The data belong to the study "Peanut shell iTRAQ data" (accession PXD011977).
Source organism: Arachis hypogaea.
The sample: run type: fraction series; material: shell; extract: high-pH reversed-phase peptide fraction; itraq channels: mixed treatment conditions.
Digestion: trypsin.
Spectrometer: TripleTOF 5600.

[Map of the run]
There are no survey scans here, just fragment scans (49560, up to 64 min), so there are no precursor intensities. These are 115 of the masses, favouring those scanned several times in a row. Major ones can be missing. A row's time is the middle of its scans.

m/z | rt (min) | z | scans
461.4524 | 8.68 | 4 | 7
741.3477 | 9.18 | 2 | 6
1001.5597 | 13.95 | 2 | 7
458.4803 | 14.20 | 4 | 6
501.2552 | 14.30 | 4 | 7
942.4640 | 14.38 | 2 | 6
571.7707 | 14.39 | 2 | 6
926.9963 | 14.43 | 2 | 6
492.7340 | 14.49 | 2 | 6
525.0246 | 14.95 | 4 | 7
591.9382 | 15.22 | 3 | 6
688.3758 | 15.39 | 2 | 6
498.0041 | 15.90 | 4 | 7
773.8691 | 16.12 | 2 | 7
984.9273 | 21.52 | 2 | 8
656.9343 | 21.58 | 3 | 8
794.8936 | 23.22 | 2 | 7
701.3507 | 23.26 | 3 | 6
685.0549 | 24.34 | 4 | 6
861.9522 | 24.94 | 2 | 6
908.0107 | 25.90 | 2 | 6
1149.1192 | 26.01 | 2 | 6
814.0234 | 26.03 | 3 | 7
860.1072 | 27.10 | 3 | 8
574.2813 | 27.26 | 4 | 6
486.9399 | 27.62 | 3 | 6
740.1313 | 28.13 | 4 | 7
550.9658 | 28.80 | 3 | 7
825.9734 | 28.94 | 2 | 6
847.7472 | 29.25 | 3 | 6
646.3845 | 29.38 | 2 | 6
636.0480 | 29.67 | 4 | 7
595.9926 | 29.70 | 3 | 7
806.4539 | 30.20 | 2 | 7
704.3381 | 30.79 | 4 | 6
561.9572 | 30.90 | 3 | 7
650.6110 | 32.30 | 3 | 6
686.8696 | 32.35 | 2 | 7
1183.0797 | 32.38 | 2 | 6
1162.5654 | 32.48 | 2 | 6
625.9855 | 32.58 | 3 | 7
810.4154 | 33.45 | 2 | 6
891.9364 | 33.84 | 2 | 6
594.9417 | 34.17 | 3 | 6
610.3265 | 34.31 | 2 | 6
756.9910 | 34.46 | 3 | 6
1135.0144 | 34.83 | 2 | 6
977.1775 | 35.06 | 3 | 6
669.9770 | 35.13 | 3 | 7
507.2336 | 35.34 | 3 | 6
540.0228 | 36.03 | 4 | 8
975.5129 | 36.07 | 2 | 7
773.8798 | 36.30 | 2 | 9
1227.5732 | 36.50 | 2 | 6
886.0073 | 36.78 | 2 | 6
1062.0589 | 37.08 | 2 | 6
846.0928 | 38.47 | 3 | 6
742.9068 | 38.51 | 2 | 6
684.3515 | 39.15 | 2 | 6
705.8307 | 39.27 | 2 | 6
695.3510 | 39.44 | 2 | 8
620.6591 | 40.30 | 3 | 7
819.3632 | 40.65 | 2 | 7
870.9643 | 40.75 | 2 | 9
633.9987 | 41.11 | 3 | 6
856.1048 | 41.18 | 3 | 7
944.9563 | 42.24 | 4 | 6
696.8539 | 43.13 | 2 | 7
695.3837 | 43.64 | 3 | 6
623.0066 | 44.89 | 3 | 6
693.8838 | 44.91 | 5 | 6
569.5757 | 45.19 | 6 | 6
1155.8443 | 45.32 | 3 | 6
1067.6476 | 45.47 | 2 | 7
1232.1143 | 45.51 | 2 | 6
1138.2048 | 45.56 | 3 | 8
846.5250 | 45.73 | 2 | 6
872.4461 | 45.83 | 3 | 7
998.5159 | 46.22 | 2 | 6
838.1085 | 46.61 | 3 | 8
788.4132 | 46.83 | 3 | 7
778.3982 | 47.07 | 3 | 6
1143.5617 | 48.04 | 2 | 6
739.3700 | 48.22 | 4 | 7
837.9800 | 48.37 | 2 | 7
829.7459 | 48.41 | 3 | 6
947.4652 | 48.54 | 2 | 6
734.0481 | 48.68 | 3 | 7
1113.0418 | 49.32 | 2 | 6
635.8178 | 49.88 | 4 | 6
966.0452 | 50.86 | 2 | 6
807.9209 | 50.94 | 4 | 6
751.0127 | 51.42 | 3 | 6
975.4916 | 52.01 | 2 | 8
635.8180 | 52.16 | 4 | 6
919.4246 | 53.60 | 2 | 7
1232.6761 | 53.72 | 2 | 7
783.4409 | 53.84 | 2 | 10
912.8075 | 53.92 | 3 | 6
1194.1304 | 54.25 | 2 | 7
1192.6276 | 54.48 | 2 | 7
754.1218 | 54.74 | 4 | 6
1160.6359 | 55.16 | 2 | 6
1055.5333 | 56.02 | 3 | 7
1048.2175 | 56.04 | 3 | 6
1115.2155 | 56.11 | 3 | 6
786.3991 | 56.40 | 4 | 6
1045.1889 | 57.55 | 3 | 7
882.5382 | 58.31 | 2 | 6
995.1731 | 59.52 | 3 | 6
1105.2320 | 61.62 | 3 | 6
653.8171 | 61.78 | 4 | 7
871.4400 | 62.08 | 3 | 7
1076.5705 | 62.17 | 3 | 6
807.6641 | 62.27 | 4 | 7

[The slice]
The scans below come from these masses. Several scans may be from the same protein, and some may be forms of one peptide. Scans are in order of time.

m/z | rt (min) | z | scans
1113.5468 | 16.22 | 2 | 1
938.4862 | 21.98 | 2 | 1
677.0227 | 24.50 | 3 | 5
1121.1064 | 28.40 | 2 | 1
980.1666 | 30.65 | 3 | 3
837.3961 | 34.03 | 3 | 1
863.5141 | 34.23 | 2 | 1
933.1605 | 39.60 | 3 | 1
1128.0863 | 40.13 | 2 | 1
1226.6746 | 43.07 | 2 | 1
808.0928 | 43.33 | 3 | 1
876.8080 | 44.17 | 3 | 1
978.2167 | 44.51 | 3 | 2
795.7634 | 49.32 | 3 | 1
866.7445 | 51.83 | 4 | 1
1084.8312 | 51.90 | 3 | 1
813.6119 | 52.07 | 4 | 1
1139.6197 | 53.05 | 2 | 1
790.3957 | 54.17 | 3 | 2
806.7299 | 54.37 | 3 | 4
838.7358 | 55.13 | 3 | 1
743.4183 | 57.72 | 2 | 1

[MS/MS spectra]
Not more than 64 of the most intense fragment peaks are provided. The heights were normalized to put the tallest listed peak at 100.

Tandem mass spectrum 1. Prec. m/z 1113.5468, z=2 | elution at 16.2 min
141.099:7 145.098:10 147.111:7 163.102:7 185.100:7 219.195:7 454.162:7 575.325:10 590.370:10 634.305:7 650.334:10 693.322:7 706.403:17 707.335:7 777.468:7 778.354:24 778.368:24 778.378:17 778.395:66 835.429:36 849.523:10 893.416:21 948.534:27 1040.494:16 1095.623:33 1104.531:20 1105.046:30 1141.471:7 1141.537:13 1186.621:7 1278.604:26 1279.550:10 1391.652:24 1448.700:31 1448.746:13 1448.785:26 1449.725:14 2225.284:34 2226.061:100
Annotation: b3-H2O at 575.325; y5 at 650.334; b4 at 706.403; y6 at 778.378; b5 at 835.429; y7 at 893.416; b6 at 948.534; y8 at 1040.494; p-H2O++ at 1104.531; p-NH3++ at 1105.046; y9 at 1141.537; b8 at 1186.621; y10 at 1278.604; y11 at 1391.652; b10 at 1448.746; b10 M+1 at 1449.725
Peptide candidates:
1. [iTRAQ8plex]-SSNIEIHTFN[Deamidated]QSQYPR | 98%

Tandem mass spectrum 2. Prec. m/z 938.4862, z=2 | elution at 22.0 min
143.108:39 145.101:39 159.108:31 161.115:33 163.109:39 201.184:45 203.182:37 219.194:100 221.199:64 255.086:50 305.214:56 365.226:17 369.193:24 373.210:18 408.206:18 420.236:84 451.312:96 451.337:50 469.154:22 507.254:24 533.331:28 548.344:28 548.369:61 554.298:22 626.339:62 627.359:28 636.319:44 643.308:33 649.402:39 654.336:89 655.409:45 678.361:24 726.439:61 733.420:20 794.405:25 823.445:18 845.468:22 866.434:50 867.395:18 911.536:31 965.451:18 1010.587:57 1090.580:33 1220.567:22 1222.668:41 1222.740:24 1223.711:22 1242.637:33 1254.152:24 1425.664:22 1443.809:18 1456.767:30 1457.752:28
Annotation: intact tag at 305.214; b1 at 420.236; y1 at 451.312; b2 at 507.254; y8-H2O++ at 554.298; a3 at 626.339; b3-H2O at 636.319; b3 at 654.336; y3 at 655.409; y4 at 726.439; b5 at 866.434; y6 at 911.536; b6 at 965.451; y7 at 1010.587; y9 at 1222.668; b11 at 1425.664; y11 at 1456.767; y11 M+1 at 1457.752
Peptide candidates:
1. [iTRAQ8plex]-DSFPDVGQAGFK[iTRAQ8plex] | 99%

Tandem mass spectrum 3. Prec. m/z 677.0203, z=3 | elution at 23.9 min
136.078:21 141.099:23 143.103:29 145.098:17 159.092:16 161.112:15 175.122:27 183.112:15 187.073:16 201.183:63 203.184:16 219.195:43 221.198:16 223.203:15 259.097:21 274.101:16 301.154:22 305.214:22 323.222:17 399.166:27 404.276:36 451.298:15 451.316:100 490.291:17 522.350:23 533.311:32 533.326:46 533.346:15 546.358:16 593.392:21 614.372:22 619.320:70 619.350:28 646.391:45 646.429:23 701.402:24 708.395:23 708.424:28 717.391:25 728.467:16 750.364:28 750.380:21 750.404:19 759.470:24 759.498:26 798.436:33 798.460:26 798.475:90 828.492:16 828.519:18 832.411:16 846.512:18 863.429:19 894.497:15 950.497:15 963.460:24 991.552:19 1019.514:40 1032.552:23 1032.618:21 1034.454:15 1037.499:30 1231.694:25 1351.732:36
Annotation: immonium W at 159.092; intact tag at 305.214; internal PWD at 399.166; y1 at 451.316; b2 at 490.291; y2 at 522.350; y3 at 593.392; b3 at 619.350; y4 at 708.424; b4 at 750.380; b5 at 863.429; y5 at 894.497; b6 at 950.497; y6 at 991.552; b7-H2O at 1019.514; b7 at 1037.499
Peptide candidates:
1. [iTRAQ8plex]-GQEMLSSPWDAAK[iTRAQ8plex] selected as M+1 | 99%

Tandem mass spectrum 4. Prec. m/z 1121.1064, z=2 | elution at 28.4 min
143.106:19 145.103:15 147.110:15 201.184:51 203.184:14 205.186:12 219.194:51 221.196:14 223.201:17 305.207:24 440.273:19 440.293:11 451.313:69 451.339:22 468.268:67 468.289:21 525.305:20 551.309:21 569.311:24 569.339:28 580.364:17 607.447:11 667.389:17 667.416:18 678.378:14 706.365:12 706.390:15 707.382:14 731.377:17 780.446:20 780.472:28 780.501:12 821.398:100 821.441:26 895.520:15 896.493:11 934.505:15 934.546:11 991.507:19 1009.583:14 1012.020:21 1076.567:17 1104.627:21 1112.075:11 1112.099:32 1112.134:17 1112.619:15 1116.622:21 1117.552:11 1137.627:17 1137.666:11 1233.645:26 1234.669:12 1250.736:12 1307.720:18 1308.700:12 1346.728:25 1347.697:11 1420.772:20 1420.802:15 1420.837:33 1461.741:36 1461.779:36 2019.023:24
Annotation: intact tag at 305.207; a1 at 440.273; y1 at 451.313; b1 at 468.268; b2-H2O at 551.309; b2 at 569.311; y2 at 580.364; y3 at 667.389; a3 at 678.378; b3 at 706.390; b3 M+1 at 707.382; b10++ at 731.377; y4 at 780.472; b4 at 821.398; y5 at 895.520; b5 at 934.505; b6 at 991.507; b7 at 1104.627; p-H2O++ at 1112.099; p-NH3++ at 1112.619; y7 at 1137.627; b8 at 1233.645; b8 M+1 at 1234.669; y8 at 1250.736; y9 at 1307.720; b9 at 1346.728; y10 at 1420.837; b10 at 1461.741
Peptide candidates:
1. [iTRAQ8plex]-YTHDLGLELDLSEK[iTRAQ8plex] | 99%

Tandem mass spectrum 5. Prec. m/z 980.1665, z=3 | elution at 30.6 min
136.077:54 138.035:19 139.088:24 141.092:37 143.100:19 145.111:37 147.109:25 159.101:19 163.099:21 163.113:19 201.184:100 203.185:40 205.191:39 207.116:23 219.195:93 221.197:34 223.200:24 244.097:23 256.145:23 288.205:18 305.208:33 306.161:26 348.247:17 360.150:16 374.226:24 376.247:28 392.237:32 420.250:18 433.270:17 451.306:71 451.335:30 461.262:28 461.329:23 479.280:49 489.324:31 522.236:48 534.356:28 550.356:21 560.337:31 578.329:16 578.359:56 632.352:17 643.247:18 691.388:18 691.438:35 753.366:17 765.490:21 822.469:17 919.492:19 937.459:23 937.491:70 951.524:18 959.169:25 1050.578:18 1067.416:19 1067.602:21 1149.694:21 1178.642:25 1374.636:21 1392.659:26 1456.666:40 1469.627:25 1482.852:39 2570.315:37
Annotation: intact tag at 305.208; b1 at 392.237; y1 at 451.306; b2-H2O at 461.262; b2 at 479.280; y2-CH4SO at 534.356; a3 at 550.356; b3-H2O at 560.337; b3 at 578.359; b4 at 691.438; b5 at 822.469; b6-H2O at 919.492; b6 at 937.491; b7 at 1050.578; y9-CH4SO at 1392.659; y9 at 1456.666; b8 at 1482.852
Peptide candidates:
1. [iTRAQ8plex]-SSVLMDIK[iTRAQ8plex]PWDDETDM[Oxidation]K[iTRAQ8plex] | 98%

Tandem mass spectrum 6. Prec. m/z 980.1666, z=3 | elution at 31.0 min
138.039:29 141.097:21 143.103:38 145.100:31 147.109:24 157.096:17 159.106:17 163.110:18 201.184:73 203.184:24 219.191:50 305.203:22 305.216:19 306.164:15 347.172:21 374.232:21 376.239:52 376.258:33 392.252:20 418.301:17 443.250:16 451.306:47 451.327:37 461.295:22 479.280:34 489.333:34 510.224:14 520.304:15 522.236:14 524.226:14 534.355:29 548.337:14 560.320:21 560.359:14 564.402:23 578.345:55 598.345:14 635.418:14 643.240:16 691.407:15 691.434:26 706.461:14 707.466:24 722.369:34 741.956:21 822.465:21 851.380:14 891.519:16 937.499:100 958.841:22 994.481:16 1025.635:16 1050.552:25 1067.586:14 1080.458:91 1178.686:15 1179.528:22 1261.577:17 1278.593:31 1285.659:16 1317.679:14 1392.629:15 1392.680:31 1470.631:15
Same precursor as scan 5 and at about the same time. The peaks in common include scan 5's b2, b3, b4, b5 and b6.
Annotation: intact tag at 305.216; b1 at 392.252; y1 at 451.327; b2 at 479.280; y2-CH4SO at 534.355; b3-H2O at 560.320; b3 at 578.345; y2 at 598.345; internal PWDDE at 643.240; b4 at 691.434; b8++ at 741.956; b5 at 822.465; b6 at 937.499; p-CH4SO+++ at 958.841; b7 at 1050.552; y9-CH4SO at 1392.680
Peptide candidates:
1. [iTRAQ8plex]-SSVLMDIK[iTRAQ8plex]PWDDETDM[Oxidation]K[iTRAQ8plex] | 99%

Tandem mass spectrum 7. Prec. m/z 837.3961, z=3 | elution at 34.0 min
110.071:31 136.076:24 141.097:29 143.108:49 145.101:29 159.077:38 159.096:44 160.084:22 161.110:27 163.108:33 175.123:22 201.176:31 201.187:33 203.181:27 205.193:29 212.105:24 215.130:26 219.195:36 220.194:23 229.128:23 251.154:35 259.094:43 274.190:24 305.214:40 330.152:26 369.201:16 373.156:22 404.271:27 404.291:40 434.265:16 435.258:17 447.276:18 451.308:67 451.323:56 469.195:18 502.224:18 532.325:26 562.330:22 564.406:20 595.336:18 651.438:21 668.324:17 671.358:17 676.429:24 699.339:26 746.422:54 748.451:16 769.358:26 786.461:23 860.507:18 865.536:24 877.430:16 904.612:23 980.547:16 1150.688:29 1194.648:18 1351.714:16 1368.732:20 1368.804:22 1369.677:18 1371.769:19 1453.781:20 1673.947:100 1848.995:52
Annotation: nothing assigned
Peptide candidates: no peptide assigned

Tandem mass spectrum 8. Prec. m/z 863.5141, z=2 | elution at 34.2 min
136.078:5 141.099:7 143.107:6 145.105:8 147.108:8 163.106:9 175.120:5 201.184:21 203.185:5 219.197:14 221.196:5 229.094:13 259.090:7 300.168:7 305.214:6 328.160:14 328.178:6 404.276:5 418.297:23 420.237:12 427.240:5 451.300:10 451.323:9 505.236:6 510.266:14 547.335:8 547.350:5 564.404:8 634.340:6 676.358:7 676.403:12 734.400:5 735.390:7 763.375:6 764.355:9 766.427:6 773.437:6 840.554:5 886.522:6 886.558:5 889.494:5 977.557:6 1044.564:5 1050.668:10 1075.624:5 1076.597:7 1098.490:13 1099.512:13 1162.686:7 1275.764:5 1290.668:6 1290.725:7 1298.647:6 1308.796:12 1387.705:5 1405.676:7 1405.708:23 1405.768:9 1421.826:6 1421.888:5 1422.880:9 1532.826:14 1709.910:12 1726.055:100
Annotation: immonium Y at 136.078; intact tag at 305.214; b1 at 418.297; y1 at 451.323; b2 at 547.335; y2 at 564.404; b3 at 676.403; b4 at 773.437; y4 at 840.554; b5 at 886.522; y6 at 1050.668; b7 at 1162.686; b8 at 1275.764; y8-H2O at 1290.725; y8 at 1308.796; p at 1726.055
Peptide candidates:
1. [iTRAQ8plex]-IEEPILYIK[iTRAQ8plex] | 99%

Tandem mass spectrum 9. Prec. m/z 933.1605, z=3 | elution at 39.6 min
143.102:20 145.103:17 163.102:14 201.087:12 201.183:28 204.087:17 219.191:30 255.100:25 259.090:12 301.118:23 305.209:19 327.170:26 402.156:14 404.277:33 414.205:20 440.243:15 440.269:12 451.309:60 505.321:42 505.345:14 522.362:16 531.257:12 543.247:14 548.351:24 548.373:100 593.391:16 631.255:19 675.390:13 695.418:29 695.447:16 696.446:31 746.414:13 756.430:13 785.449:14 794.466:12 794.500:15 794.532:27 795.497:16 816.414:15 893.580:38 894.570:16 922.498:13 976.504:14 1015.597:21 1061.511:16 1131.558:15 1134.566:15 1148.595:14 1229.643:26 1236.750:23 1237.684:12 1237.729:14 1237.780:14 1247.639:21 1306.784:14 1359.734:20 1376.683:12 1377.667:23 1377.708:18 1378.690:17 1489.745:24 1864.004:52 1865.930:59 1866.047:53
Annotation: nothing assigned
Peptide candidates: not identified
Part of the spectrum fits: [iTRAQ8plex]-VTPSGADESVEIGAGDLVVFPK[iTRAQ8plex], charge 3, m/z 932.50; its peaks: b2 at 505.321; y2 at 548.373; y3 at 695.447; y4 at 794.500; y5 at 893.580; b10 at 1247.639; y10 at 1306.784; b11 at 1376.683

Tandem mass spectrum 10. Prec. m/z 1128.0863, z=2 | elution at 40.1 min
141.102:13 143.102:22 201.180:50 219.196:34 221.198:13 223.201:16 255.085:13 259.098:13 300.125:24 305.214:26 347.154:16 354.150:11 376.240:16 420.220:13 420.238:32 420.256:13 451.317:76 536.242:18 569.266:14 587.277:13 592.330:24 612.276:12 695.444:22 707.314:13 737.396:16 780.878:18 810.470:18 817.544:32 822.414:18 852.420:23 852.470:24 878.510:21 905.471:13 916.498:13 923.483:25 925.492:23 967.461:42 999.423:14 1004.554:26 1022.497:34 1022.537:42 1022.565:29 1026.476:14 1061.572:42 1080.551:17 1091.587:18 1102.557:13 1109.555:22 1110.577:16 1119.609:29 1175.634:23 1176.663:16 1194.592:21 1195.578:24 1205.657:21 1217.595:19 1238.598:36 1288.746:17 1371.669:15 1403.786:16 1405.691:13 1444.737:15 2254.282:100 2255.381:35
Annotation: intact tag at 305.214; b1 at 420.238; y1 at 451.317; y3 at 695.444; b4 at 737.396; b11++ at 780.878; y4 at 810.470; y5 at 925.492; b6 at 967.461; b7 at 1080.551; y7 at 1175.634; b8 at 1217.595
Peptide candidates:
1. [iTRAQ8plex]-DFGLDDIHIDDMIK[iTRAQ8plex] | 99%

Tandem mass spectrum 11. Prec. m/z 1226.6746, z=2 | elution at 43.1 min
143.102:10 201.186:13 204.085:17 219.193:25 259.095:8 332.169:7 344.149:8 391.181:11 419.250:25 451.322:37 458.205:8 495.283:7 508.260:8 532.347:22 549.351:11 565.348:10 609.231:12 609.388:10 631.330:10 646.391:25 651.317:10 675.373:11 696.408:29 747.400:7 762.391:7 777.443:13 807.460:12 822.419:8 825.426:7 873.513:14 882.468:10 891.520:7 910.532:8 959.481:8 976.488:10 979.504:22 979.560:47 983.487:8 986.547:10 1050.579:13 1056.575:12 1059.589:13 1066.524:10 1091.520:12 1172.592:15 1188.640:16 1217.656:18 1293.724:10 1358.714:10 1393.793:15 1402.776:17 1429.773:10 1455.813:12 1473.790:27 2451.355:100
Annotation: b1 at 419.250; y1 at 451.322; b2 at 532.347; y3 at 609.388; b3 at 646.391; y4 at 696.408; b5 at 873.513; y5 at 882.468; y6 at 979.560; y7 at 1050.579; b6 at 1059.589; b7 at 1188.640; p-H2O++ at 1217.656; y10 at 1393.793; b9 at 1402.776; b10-H2O at 1455.813; b10 at 1473.790
Peptide candidates:
1. [iTRAQ8plex]-NLNLNWELTAPWSGTK[iTRAQ8plex] | 99%

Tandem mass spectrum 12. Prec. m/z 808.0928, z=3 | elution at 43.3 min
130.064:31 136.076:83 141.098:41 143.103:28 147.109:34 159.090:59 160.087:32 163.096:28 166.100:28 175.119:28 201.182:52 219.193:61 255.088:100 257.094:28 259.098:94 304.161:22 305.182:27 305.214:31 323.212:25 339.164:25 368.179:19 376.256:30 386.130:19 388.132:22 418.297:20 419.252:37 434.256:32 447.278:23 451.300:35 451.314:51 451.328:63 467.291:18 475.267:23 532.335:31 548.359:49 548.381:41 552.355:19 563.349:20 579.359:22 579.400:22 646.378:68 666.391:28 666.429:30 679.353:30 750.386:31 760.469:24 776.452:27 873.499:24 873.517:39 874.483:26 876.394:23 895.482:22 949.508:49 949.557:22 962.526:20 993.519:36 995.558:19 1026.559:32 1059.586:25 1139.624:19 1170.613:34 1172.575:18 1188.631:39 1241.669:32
Annotation: immonium W at 159.090; intact tag at 305.214; b1 at 419.252; y1 at 451.314; y6++ at 475.267; b2 at 532.335; y3 at 579.359; b3 at 646.378; y4 at 666.391; b5 at 873.517; y6 at 949.557; y15-H2O++ at 993.519; b6 at 1059.586; b7-H2O at 1170.613; b7 at 1188.631
Peptide candidates:
1. [iTRAQ8plex]-NLNLNWELTAPWSGAK[iTRAQ8plex] | 99%

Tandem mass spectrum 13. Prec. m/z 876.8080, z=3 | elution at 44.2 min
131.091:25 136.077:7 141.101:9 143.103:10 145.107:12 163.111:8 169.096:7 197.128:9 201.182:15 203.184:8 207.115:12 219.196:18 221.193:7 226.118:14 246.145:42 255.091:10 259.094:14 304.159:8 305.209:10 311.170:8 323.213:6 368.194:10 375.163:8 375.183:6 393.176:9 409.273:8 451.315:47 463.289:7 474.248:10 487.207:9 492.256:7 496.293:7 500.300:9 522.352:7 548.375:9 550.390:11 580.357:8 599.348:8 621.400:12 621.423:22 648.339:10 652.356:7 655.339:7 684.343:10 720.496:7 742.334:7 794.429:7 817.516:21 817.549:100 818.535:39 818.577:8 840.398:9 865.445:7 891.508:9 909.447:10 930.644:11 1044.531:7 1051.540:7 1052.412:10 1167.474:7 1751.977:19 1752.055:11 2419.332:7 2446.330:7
Annotation: a2 at 207.115; internal GPA at 226.118; intact tag at 305.209; internal GVGP at 311.170; b4-H2O at 375.163; b4 at 393.176; y5++ at 409.273; y1 at 451.315; b5-H2O at 474.248; b5 at 492.256; y2 at 550.390; y3 at 621.423; b7 at 648.339; y4 at 720.496; y5 at 817.549; y6 at 930.644; b11 at 1044.531; y16-NH3 at 1752.055
Peptide candidates:
1. SFSAVGVDPAIMGVGPAAAIPVAVK[iTRAQ8plex] | 90%

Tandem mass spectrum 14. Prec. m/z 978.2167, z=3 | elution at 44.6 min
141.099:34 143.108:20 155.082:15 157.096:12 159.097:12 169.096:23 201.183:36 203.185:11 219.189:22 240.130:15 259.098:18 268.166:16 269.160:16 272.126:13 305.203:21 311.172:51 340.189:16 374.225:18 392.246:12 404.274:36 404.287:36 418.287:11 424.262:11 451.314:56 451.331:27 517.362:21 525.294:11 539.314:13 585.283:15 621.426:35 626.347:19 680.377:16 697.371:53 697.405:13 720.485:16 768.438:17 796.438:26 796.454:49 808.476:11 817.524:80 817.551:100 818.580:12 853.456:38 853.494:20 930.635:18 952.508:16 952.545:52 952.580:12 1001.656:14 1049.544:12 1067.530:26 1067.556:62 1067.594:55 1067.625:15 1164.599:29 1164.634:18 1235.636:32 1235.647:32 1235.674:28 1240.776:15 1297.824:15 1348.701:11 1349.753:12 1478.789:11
Relative to scan 13, this peptide measures about 304.23 Da heavier. Recurring here: scan 13's y1, y3, y4, y5 and y6. Moved by the same mass: scan 13's b7 to 952.545.
Annotation: internal PVA at 268.166; internal GVD at 272.126; internal GVGP at 311.172; b1 at 392.246; internal PAAAI at 424.262; y1 at 451.314; b2 at 539.314; y3 at 621.426; b3 at 626.347; b4 at 697.371; y4 at 720.485; b5 at 796.454; y5 at 817.551; b6 at 853.456; y6 at 930.635; b7 at 952.545; y7 at 1001.656; b8-H2O at 1049.544; b8 at 1067.556; b9 at 1164.634; b10 at 1235.647; y10 at 1240.776; y11 at 1297.824; b11 at 1348.701
Peptide candidates:
1. [iTRAQ8plex]-SFSAVGVDPAIMGVGPAAAIPVAVK[iTRAQ8plex] | 99%

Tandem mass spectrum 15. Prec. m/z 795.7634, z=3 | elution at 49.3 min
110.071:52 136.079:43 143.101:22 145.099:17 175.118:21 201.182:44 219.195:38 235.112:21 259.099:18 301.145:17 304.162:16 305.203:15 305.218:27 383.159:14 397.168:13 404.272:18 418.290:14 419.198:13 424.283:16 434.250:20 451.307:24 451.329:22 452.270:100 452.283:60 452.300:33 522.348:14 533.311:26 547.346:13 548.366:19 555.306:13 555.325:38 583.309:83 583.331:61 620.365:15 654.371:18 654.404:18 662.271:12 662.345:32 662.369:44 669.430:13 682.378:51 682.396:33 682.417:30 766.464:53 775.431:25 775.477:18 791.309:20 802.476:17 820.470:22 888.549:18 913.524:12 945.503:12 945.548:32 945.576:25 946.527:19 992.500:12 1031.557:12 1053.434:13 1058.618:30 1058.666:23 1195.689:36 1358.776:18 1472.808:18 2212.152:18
Annotation: immonium H at 110.071; b1 at 434.250; y1 at 451.307; y2 at 522.348; b2 at 547.346; b3 at 662.369; y3 at 669.430; y4 at 766.464; b4 at 775.431; b5 at 888.549; y5 at 913.524; b6 at 945.548; b7 at 1058.618; b8 at 1195.689; b9 at 1358.776; b10 at 1472.808
Peptide candidates:
1. [iTRAQ8plex]-ELDILGIHYNFPFAK[iTRAQ8plex] | 99%

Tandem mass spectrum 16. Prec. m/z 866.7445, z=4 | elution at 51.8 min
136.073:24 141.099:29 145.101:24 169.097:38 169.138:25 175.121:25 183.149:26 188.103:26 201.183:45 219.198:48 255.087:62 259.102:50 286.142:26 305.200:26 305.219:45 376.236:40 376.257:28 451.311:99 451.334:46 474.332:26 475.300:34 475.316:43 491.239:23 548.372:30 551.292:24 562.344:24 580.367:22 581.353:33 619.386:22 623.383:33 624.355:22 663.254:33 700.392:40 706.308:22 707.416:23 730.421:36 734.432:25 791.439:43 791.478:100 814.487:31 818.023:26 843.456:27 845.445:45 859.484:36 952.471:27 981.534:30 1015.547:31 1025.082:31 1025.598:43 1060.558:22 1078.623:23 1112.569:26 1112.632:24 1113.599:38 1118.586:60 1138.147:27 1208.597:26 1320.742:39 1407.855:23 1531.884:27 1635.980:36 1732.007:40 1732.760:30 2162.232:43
Annotation: b1 at 376.257; y1 at 451.311; y3 at 623.383; y5 at 791.478; b5 at 814.487; b12++ at 818.023; b16++ at 1025.082; b16++ M+1 at 1025.598; b18++ at 1138.147; b10 at 1407.855; b13 at 1732.007; b17 at 2162.232
Peptide candidates:
1. [iTRAQ8plex]-APLLN[Deamidated]NRIPIINPSTELIIGDIPAATK[iTRAQ8plex] | 80%

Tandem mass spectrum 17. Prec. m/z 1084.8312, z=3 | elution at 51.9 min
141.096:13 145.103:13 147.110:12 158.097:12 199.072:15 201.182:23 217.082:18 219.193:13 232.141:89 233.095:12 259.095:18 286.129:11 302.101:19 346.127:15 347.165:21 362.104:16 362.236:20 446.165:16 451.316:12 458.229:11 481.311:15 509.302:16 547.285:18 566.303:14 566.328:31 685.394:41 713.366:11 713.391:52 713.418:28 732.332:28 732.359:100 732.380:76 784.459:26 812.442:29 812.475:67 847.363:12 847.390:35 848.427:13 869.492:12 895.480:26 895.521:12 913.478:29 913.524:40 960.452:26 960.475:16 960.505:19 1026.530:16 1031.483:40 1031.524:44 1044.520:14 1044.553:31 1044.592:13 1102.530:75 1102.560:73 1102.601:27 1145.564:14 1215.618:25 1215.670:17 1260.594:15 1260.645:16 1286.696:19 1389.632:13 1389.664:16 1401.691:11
Annotation: y1-NH3 at 158.097; internal TD-H2O at 199.072; internal TD at 217.082; y2 at 232.141; internal TM at 233.095; internal TDE at 346.127; y3 at 347.165; b1 at 362.236; a2 at 481.311; b2 at 509.302; y5 at 547.285; b3 at 566.328; a4 at 685.394; b4 at 713.391; y7 at 732.359; a5 at 784.459; b5 at 812.475; y8 at 847.390; b6-H2O at 895.480; b6 at 913.524; y9 at 960.475; b7-H2O at 1026.530; y10 at 1031.524; b7 at 1044.553; y11 at 1102.560; b8 at 1145.564; y12 at 1215.618; b9 at 1260.645; y13 at 1286.696; b10 at 1389.664; y14 at 1401.691
Peptide candidates:
1. [iTRAQ8plex]-GFGFVTMTDESEMNDAIAALDGQSLDGR selected as M+1 | 85%
2. [iTRAQ8plex]-GFGFVTMTDESEMN[Deamidated]DAIAALDGQSLDGR | 15%
The 1 Da shift has two readings: isotope or deamidation.

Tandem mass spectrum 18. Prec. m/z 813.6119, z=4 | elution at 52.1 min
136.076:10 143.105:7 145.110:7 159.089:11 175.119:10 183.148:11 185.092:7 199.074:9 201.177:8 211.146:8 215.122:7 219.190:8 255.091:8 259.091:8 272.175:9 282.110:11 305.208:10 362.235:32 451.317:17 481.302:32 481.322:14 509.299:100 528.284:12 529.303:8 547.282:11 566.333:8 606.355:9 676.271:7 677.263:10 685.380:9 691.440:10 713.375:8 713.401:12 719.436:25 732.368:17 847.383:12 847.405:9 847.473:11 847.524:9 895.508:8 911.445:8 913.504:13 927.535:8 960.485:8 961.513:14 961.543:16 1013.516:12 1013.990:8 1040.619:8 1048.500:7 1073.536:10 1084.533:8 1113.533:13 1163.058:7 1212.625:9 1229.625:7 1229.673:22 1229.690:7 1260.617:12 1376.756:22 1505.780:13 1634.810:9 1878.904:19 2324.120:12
Annotation: y1 at 175.119; intact tag at 305.208; b1 at 362.235; a2 at 481.302; b2 at 509.299; y5 at 547.282; b3 at 566.333; b4 at 713.401; y7 at 732.368; y8 at 847.383; b6-H2O at 895.508; b6 at 913.504; y9 at 960.485; y10-H2O at 1013.516; y11-H2O at 1084.533; b9 at 1260.617
Peptide candidates:
1. [iTRAQ8plex]-GFGFVTMTDESEMNDAIAALDGQSLDGR | 90%

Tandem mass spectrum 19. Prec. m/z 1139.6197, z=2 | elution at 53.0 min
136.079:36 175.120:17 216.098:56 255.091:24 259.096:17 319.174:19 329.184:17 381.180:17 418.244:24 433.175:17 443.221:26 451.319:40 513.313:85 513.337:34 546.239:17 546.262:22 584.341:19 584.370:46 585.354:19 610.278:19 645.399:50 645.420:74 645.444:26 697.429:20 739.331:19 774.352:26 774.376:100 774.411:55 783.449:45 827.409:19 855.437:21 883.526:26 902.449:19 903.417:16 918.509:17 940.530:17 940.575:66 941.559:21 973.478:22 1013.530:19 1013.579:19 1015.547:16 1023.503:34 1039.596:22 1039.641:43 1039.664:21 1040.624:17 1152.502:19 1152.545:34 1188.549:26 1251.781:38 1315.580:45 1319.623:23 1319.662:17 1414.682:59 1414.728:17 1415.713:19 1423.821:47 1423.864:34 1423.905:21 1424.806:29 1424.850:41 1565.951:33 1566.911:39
Annotation: y1 at 175.120; b2 at 216.098; b3 at 329.184; b4 at 443.221; y5 at 513.313; y6 at 584.341; b6-NH3 at 610.278; y7 at 697.429; b7-NH3 at 739.331; b8 at 855.437; y9 at 883.526; y19++ at 918.509; y10 at 940.575; y11 at 1039.641; y13 at 1251.781; y15 at 1423.821; y15 M+1 at 1424.806
Peptide candidates:
1. TNLNPSEVGDIVVGSVLAPGALR | 99%

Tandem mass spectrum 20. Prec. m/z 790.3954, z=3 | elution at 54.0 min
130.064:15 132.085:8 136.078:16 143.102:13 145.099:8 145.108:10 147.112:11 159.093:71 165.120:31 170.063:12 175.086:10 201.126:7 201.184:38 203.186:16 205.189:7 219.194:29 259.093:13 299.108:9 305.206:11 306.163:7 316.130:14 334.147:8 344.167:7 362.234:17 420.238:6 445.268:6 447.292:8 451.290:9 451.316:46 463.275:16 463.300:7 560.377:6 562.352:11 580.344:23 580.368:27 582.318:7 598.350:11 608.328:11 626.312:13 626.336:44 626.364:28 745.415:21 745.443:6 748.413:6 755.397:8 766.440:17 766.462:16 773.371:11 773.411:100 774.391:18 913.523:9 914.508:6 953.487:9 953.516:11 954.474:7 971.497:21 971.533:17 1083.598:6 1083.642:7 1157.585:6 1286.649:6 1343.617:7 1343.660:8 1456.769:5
Annotation: immonium Y at 136.078; immonium W at 159.093; internal WE at 316.130; b1 at 362.234; b2-H2O at 445.268; y1 at 451.316; b2 at 463.275; y2-H2O at 562.352; y2 at 580.368; a3 at 598.350; b3-H2O at 608.328; b3 at 626.336; a4 at 745.415; y3-H2O at 748.413; b4-H2O at 755.397; y3 at 766.440; b4 at 773.411; y4 at 913.523; b6-H2O at 953.516; b6 at 971.497; y6 at 1083.598; b7 at 1157.585; b8 at 1286.649; b9 at 1343.660; b10 at 1456.769
Peptide candidates:
1. [iTRAQ8plex]-GTYFPTWEGLFWEK[iTRAQ8plex] | 99%

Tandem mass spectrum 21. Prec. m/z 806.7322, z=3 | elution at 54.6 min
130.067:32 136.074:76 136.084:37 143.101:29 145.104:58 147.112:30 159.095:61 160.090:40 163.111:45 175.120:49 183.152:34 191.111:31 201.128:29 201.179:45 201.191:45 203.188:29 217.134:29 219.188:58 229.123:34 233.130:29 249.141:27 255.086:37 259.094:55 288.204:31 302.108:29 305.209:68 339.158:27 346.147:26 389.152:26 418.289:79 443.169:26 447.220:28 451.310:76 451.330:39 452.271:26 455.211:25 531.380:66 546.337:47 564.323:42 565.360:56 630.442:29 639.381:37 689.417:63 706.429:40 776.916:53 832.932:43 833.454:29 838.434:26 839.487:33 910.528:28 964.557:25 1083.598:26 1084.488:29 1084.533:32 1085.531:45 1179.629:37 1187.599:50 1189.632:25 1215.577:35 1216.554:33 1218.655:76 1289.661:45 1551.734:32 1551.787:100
Annotation: immonium Y at 136.074; intact tag at 305.209; y1 at 451.310; b1 at 452.271; b2 at 565.360; y3 at 639.381; b5 at 838.434; y5 at 839.487; b7 at 1084.533; b7 M+1 at 1085.531; b8 at 1215.577
Peptide candidates:
1. [iTRAQ8plex]-FITGDMDMVYTSLGMK[iTRAQ8plex] selected as M+1 | 99%

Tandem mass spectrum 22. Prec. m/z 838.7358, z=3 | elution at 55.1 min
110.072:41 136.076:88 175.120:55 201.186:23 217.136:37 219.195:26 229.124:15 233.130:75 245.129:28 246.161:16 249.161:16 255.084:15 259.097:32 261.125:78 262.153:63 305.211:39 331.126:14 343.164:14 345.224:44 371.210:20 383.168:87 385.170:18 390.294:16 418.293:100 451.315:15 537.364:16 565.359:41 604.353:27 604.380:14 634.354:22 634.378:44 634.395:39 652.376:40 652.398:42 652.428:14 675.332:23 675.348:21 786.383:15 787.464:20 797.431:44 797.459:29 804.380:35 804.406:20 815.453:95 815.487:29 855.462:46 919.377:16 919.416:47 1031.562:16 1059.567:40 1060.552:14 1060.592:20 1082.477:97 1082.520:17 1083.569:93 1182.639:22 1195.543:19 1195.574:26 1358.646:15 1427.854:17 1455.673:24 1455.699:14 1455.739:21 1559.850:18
Annotation: immonium Y at 136.076; y1 at 175.120; internal PF-CO at 217.136; y2-NH3 at 229.124; internal YP-CO at 233.130; internal PF at 245.129; y2 at 246.161; internal YP at 261.125; intact tag at 305.211; internal SQD at 331.126; internal QDV at 343.164; y3 at 345.224; a1 at 390.294; b1 at 418.293; a2 at 537.364; b2 at 565.359; b3-H2O at 634.395; b3 at 652.398; y6 at 675.348; y7-H2O at 786.383; a4 at 787.464; b4-H2O at 797.459; y7 at 804.380; b4 at 815.453; y8 at 919.416; b6 at 1059.567; y9 at 1082.477; y10 at 1195.574; y11 at 1358.646; y12 at 1455.673
Peptide candidates:
1. [iTRAQ8plex]-LFSYPFPYLYDESQDVAR | 99%

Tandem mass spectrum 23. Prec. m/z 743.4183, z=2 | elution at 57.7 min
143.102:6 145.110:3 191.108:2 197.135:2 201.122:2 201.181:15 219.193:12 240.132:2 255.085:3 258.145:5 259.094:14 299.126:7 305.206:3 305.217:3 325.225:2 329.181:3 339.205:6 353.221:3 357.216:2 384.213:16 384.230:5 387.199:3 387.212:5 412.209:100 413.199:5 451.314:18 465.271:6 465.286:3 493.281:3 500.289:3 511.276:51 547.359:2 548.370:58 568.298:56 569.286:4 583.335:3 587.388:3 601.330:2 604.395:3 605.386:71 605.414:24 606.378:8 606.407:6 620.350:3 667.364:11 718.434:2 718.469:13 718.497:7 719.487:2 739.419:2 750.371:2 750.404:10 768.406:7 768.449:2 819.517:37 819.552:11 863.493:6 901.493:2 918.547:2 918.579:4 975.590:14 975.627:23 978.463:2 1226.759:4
Annotation: nothing assigned
Peptide candidates: no confident match

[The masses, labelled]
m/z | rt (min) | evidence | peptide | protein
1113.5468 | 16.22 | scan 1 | [iTRAQ8plex]-SSNIEIHTFN[Deamidated]QSQYPR | UTP--glucose-1-phosphate uridylyltransferase (A0A445DQ58)
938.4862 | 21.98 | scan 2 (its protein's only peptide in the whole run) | [iTRAQ8plex]-DSFPDVGQAGFK[iTRAQ8plex] | Auxin transport protein BIG (A0A445DB32) (rests on one peptide)
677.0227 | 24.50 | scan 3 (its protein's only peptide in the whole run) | [iTRAQ8plex]-GQEMLSSPWDAAK[iTRAQ8plex] selected as M+1 | Gamma-soluble NSF attachment protein (A0A445DVJ3) (rests on one peptide)
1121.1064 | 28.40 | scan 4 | [iTRAQ8plex]-YTHDLGLELDLSEK[iTRAQ8plex] | Glutaredoxin-dependent peroxiredoxin (Q06H32)
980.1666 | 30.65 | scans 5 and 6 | [iTRAQ8plex]-SSVLMDIK[iTRAQ8plex]PWDDETDM[Oxidation]K[iTRAQ8plex] | OCEL domain-containing protein (A0A445BPG3)
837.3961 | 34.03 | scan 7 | not assigned | -
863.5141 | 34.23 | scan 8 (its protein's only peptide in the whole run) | [iTRAQ8plex]-IEEPILYIK[iTRAQ8plex] | PCI domain-containing protein (A0A444WVK7) (rests on one peptide)
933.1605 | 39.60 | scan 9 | not assigned | -
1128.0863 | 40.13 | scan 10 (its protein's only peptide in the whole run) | [iTRAQ8plex]-DFGLDDIHIDDMIK[iTRAQ8plex] | non-specific serine/threonine protein kinase (A0A445DT14) (rests on one peptide)
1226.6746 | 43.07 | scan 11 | [iTRAQ8plex]-NLNLNWELTAPWSGTK[iTRAQ8plex] | a variant or close relative of soluble epoxide hydrolase (A0A444YJP7)
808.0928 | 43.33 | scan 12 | [iTRAQ8plex]-NLNLNWELTAPWSGAK[iTRAQ8plex] | soluble epoxide hydrolase (A0A444YJP7)
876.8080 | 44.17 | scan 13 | SFSAVGVDPAIMGVGPAAAIPVAVK[iTRAQ8plex] | PKT
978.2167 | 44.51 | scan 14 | [iTRAQ8plex]-SFSAVGVDPAIMGVGPAAAIPVAVK[iTRAQ8plex] | PKT
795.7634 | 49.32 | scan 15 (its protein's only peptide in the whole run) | [iTRAQ8plex]-ELDILGIHYNFPFAK[iTRAQ8plex] | Peptidase M20 dimerisation domain-containing protein (A0A444X4G9) (rests on one peptide)
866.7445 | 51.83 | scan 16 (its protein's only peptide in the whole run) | [iTRAQ8plex]-APLLN[Deamidated]NRIPIINPSTELIIGDIPAATK[iTRAQ8plex] (uncertain) | aminobutyraldehyde dehydrogenase (A0A444Z2N9), if the peptide is right (rests on one peptide)
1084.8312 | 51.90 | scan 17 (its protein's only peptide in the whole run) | [iTRAQ8plex]-GFGFVTMTDESEMNDAIAALDGQSLDGR selected as M+1 | galactinol--sucrose galactosyltransferase (A0A445AAQ5) (rests on one peptide)
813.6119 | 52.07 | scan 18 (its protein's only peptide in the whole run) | [iTRAQ8plex]-GFGFVTMTDESEMNDAIAALDGQSLDGR | galactinol--sucrose galactosyltransferase (A0A445AAQ5) (rests on one peptide)
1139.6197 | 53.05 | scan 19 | TNLNPSEVGDIVVGSVLAPGALR | PKT
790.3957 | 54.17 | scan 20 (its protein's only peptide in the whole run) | [iTRAQ8plex]-GTYFPTWEGLFWEK[iTRAQ8plex] | MPN domain-containing protein (A0A445CIN5) (rests on one peptide)
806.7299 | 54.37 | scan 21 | [iTRAQ8plex]-FITGDMDMVYTSLGMK[iTRAQ8plex] selected as M+1 | soluble epoxide hydrolase (A0A444YJP7)
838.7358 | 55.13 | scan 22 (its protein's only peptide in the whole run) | [iTRAQ8plex]-LFSYPFPYLYDESQDVAR | Thioredoxin domain-containing protein (A0A445CAX1) (rests on one peptide)
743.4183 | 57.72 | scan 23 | not assigned | -

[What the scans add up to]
- Scans 11, 12 and 21: 3 peptides of soluble epoxide hydrolase (Ahy_B06g081002, A0A444YJP7) or of its close relatives.
- Scans 13, 14 and 19: 2 peptides of acetyl-CoA C-acyltransferase (PKT, A0A0R4UXQ1). These scans cover residues 91-113 and 323-347 of its 463 residues.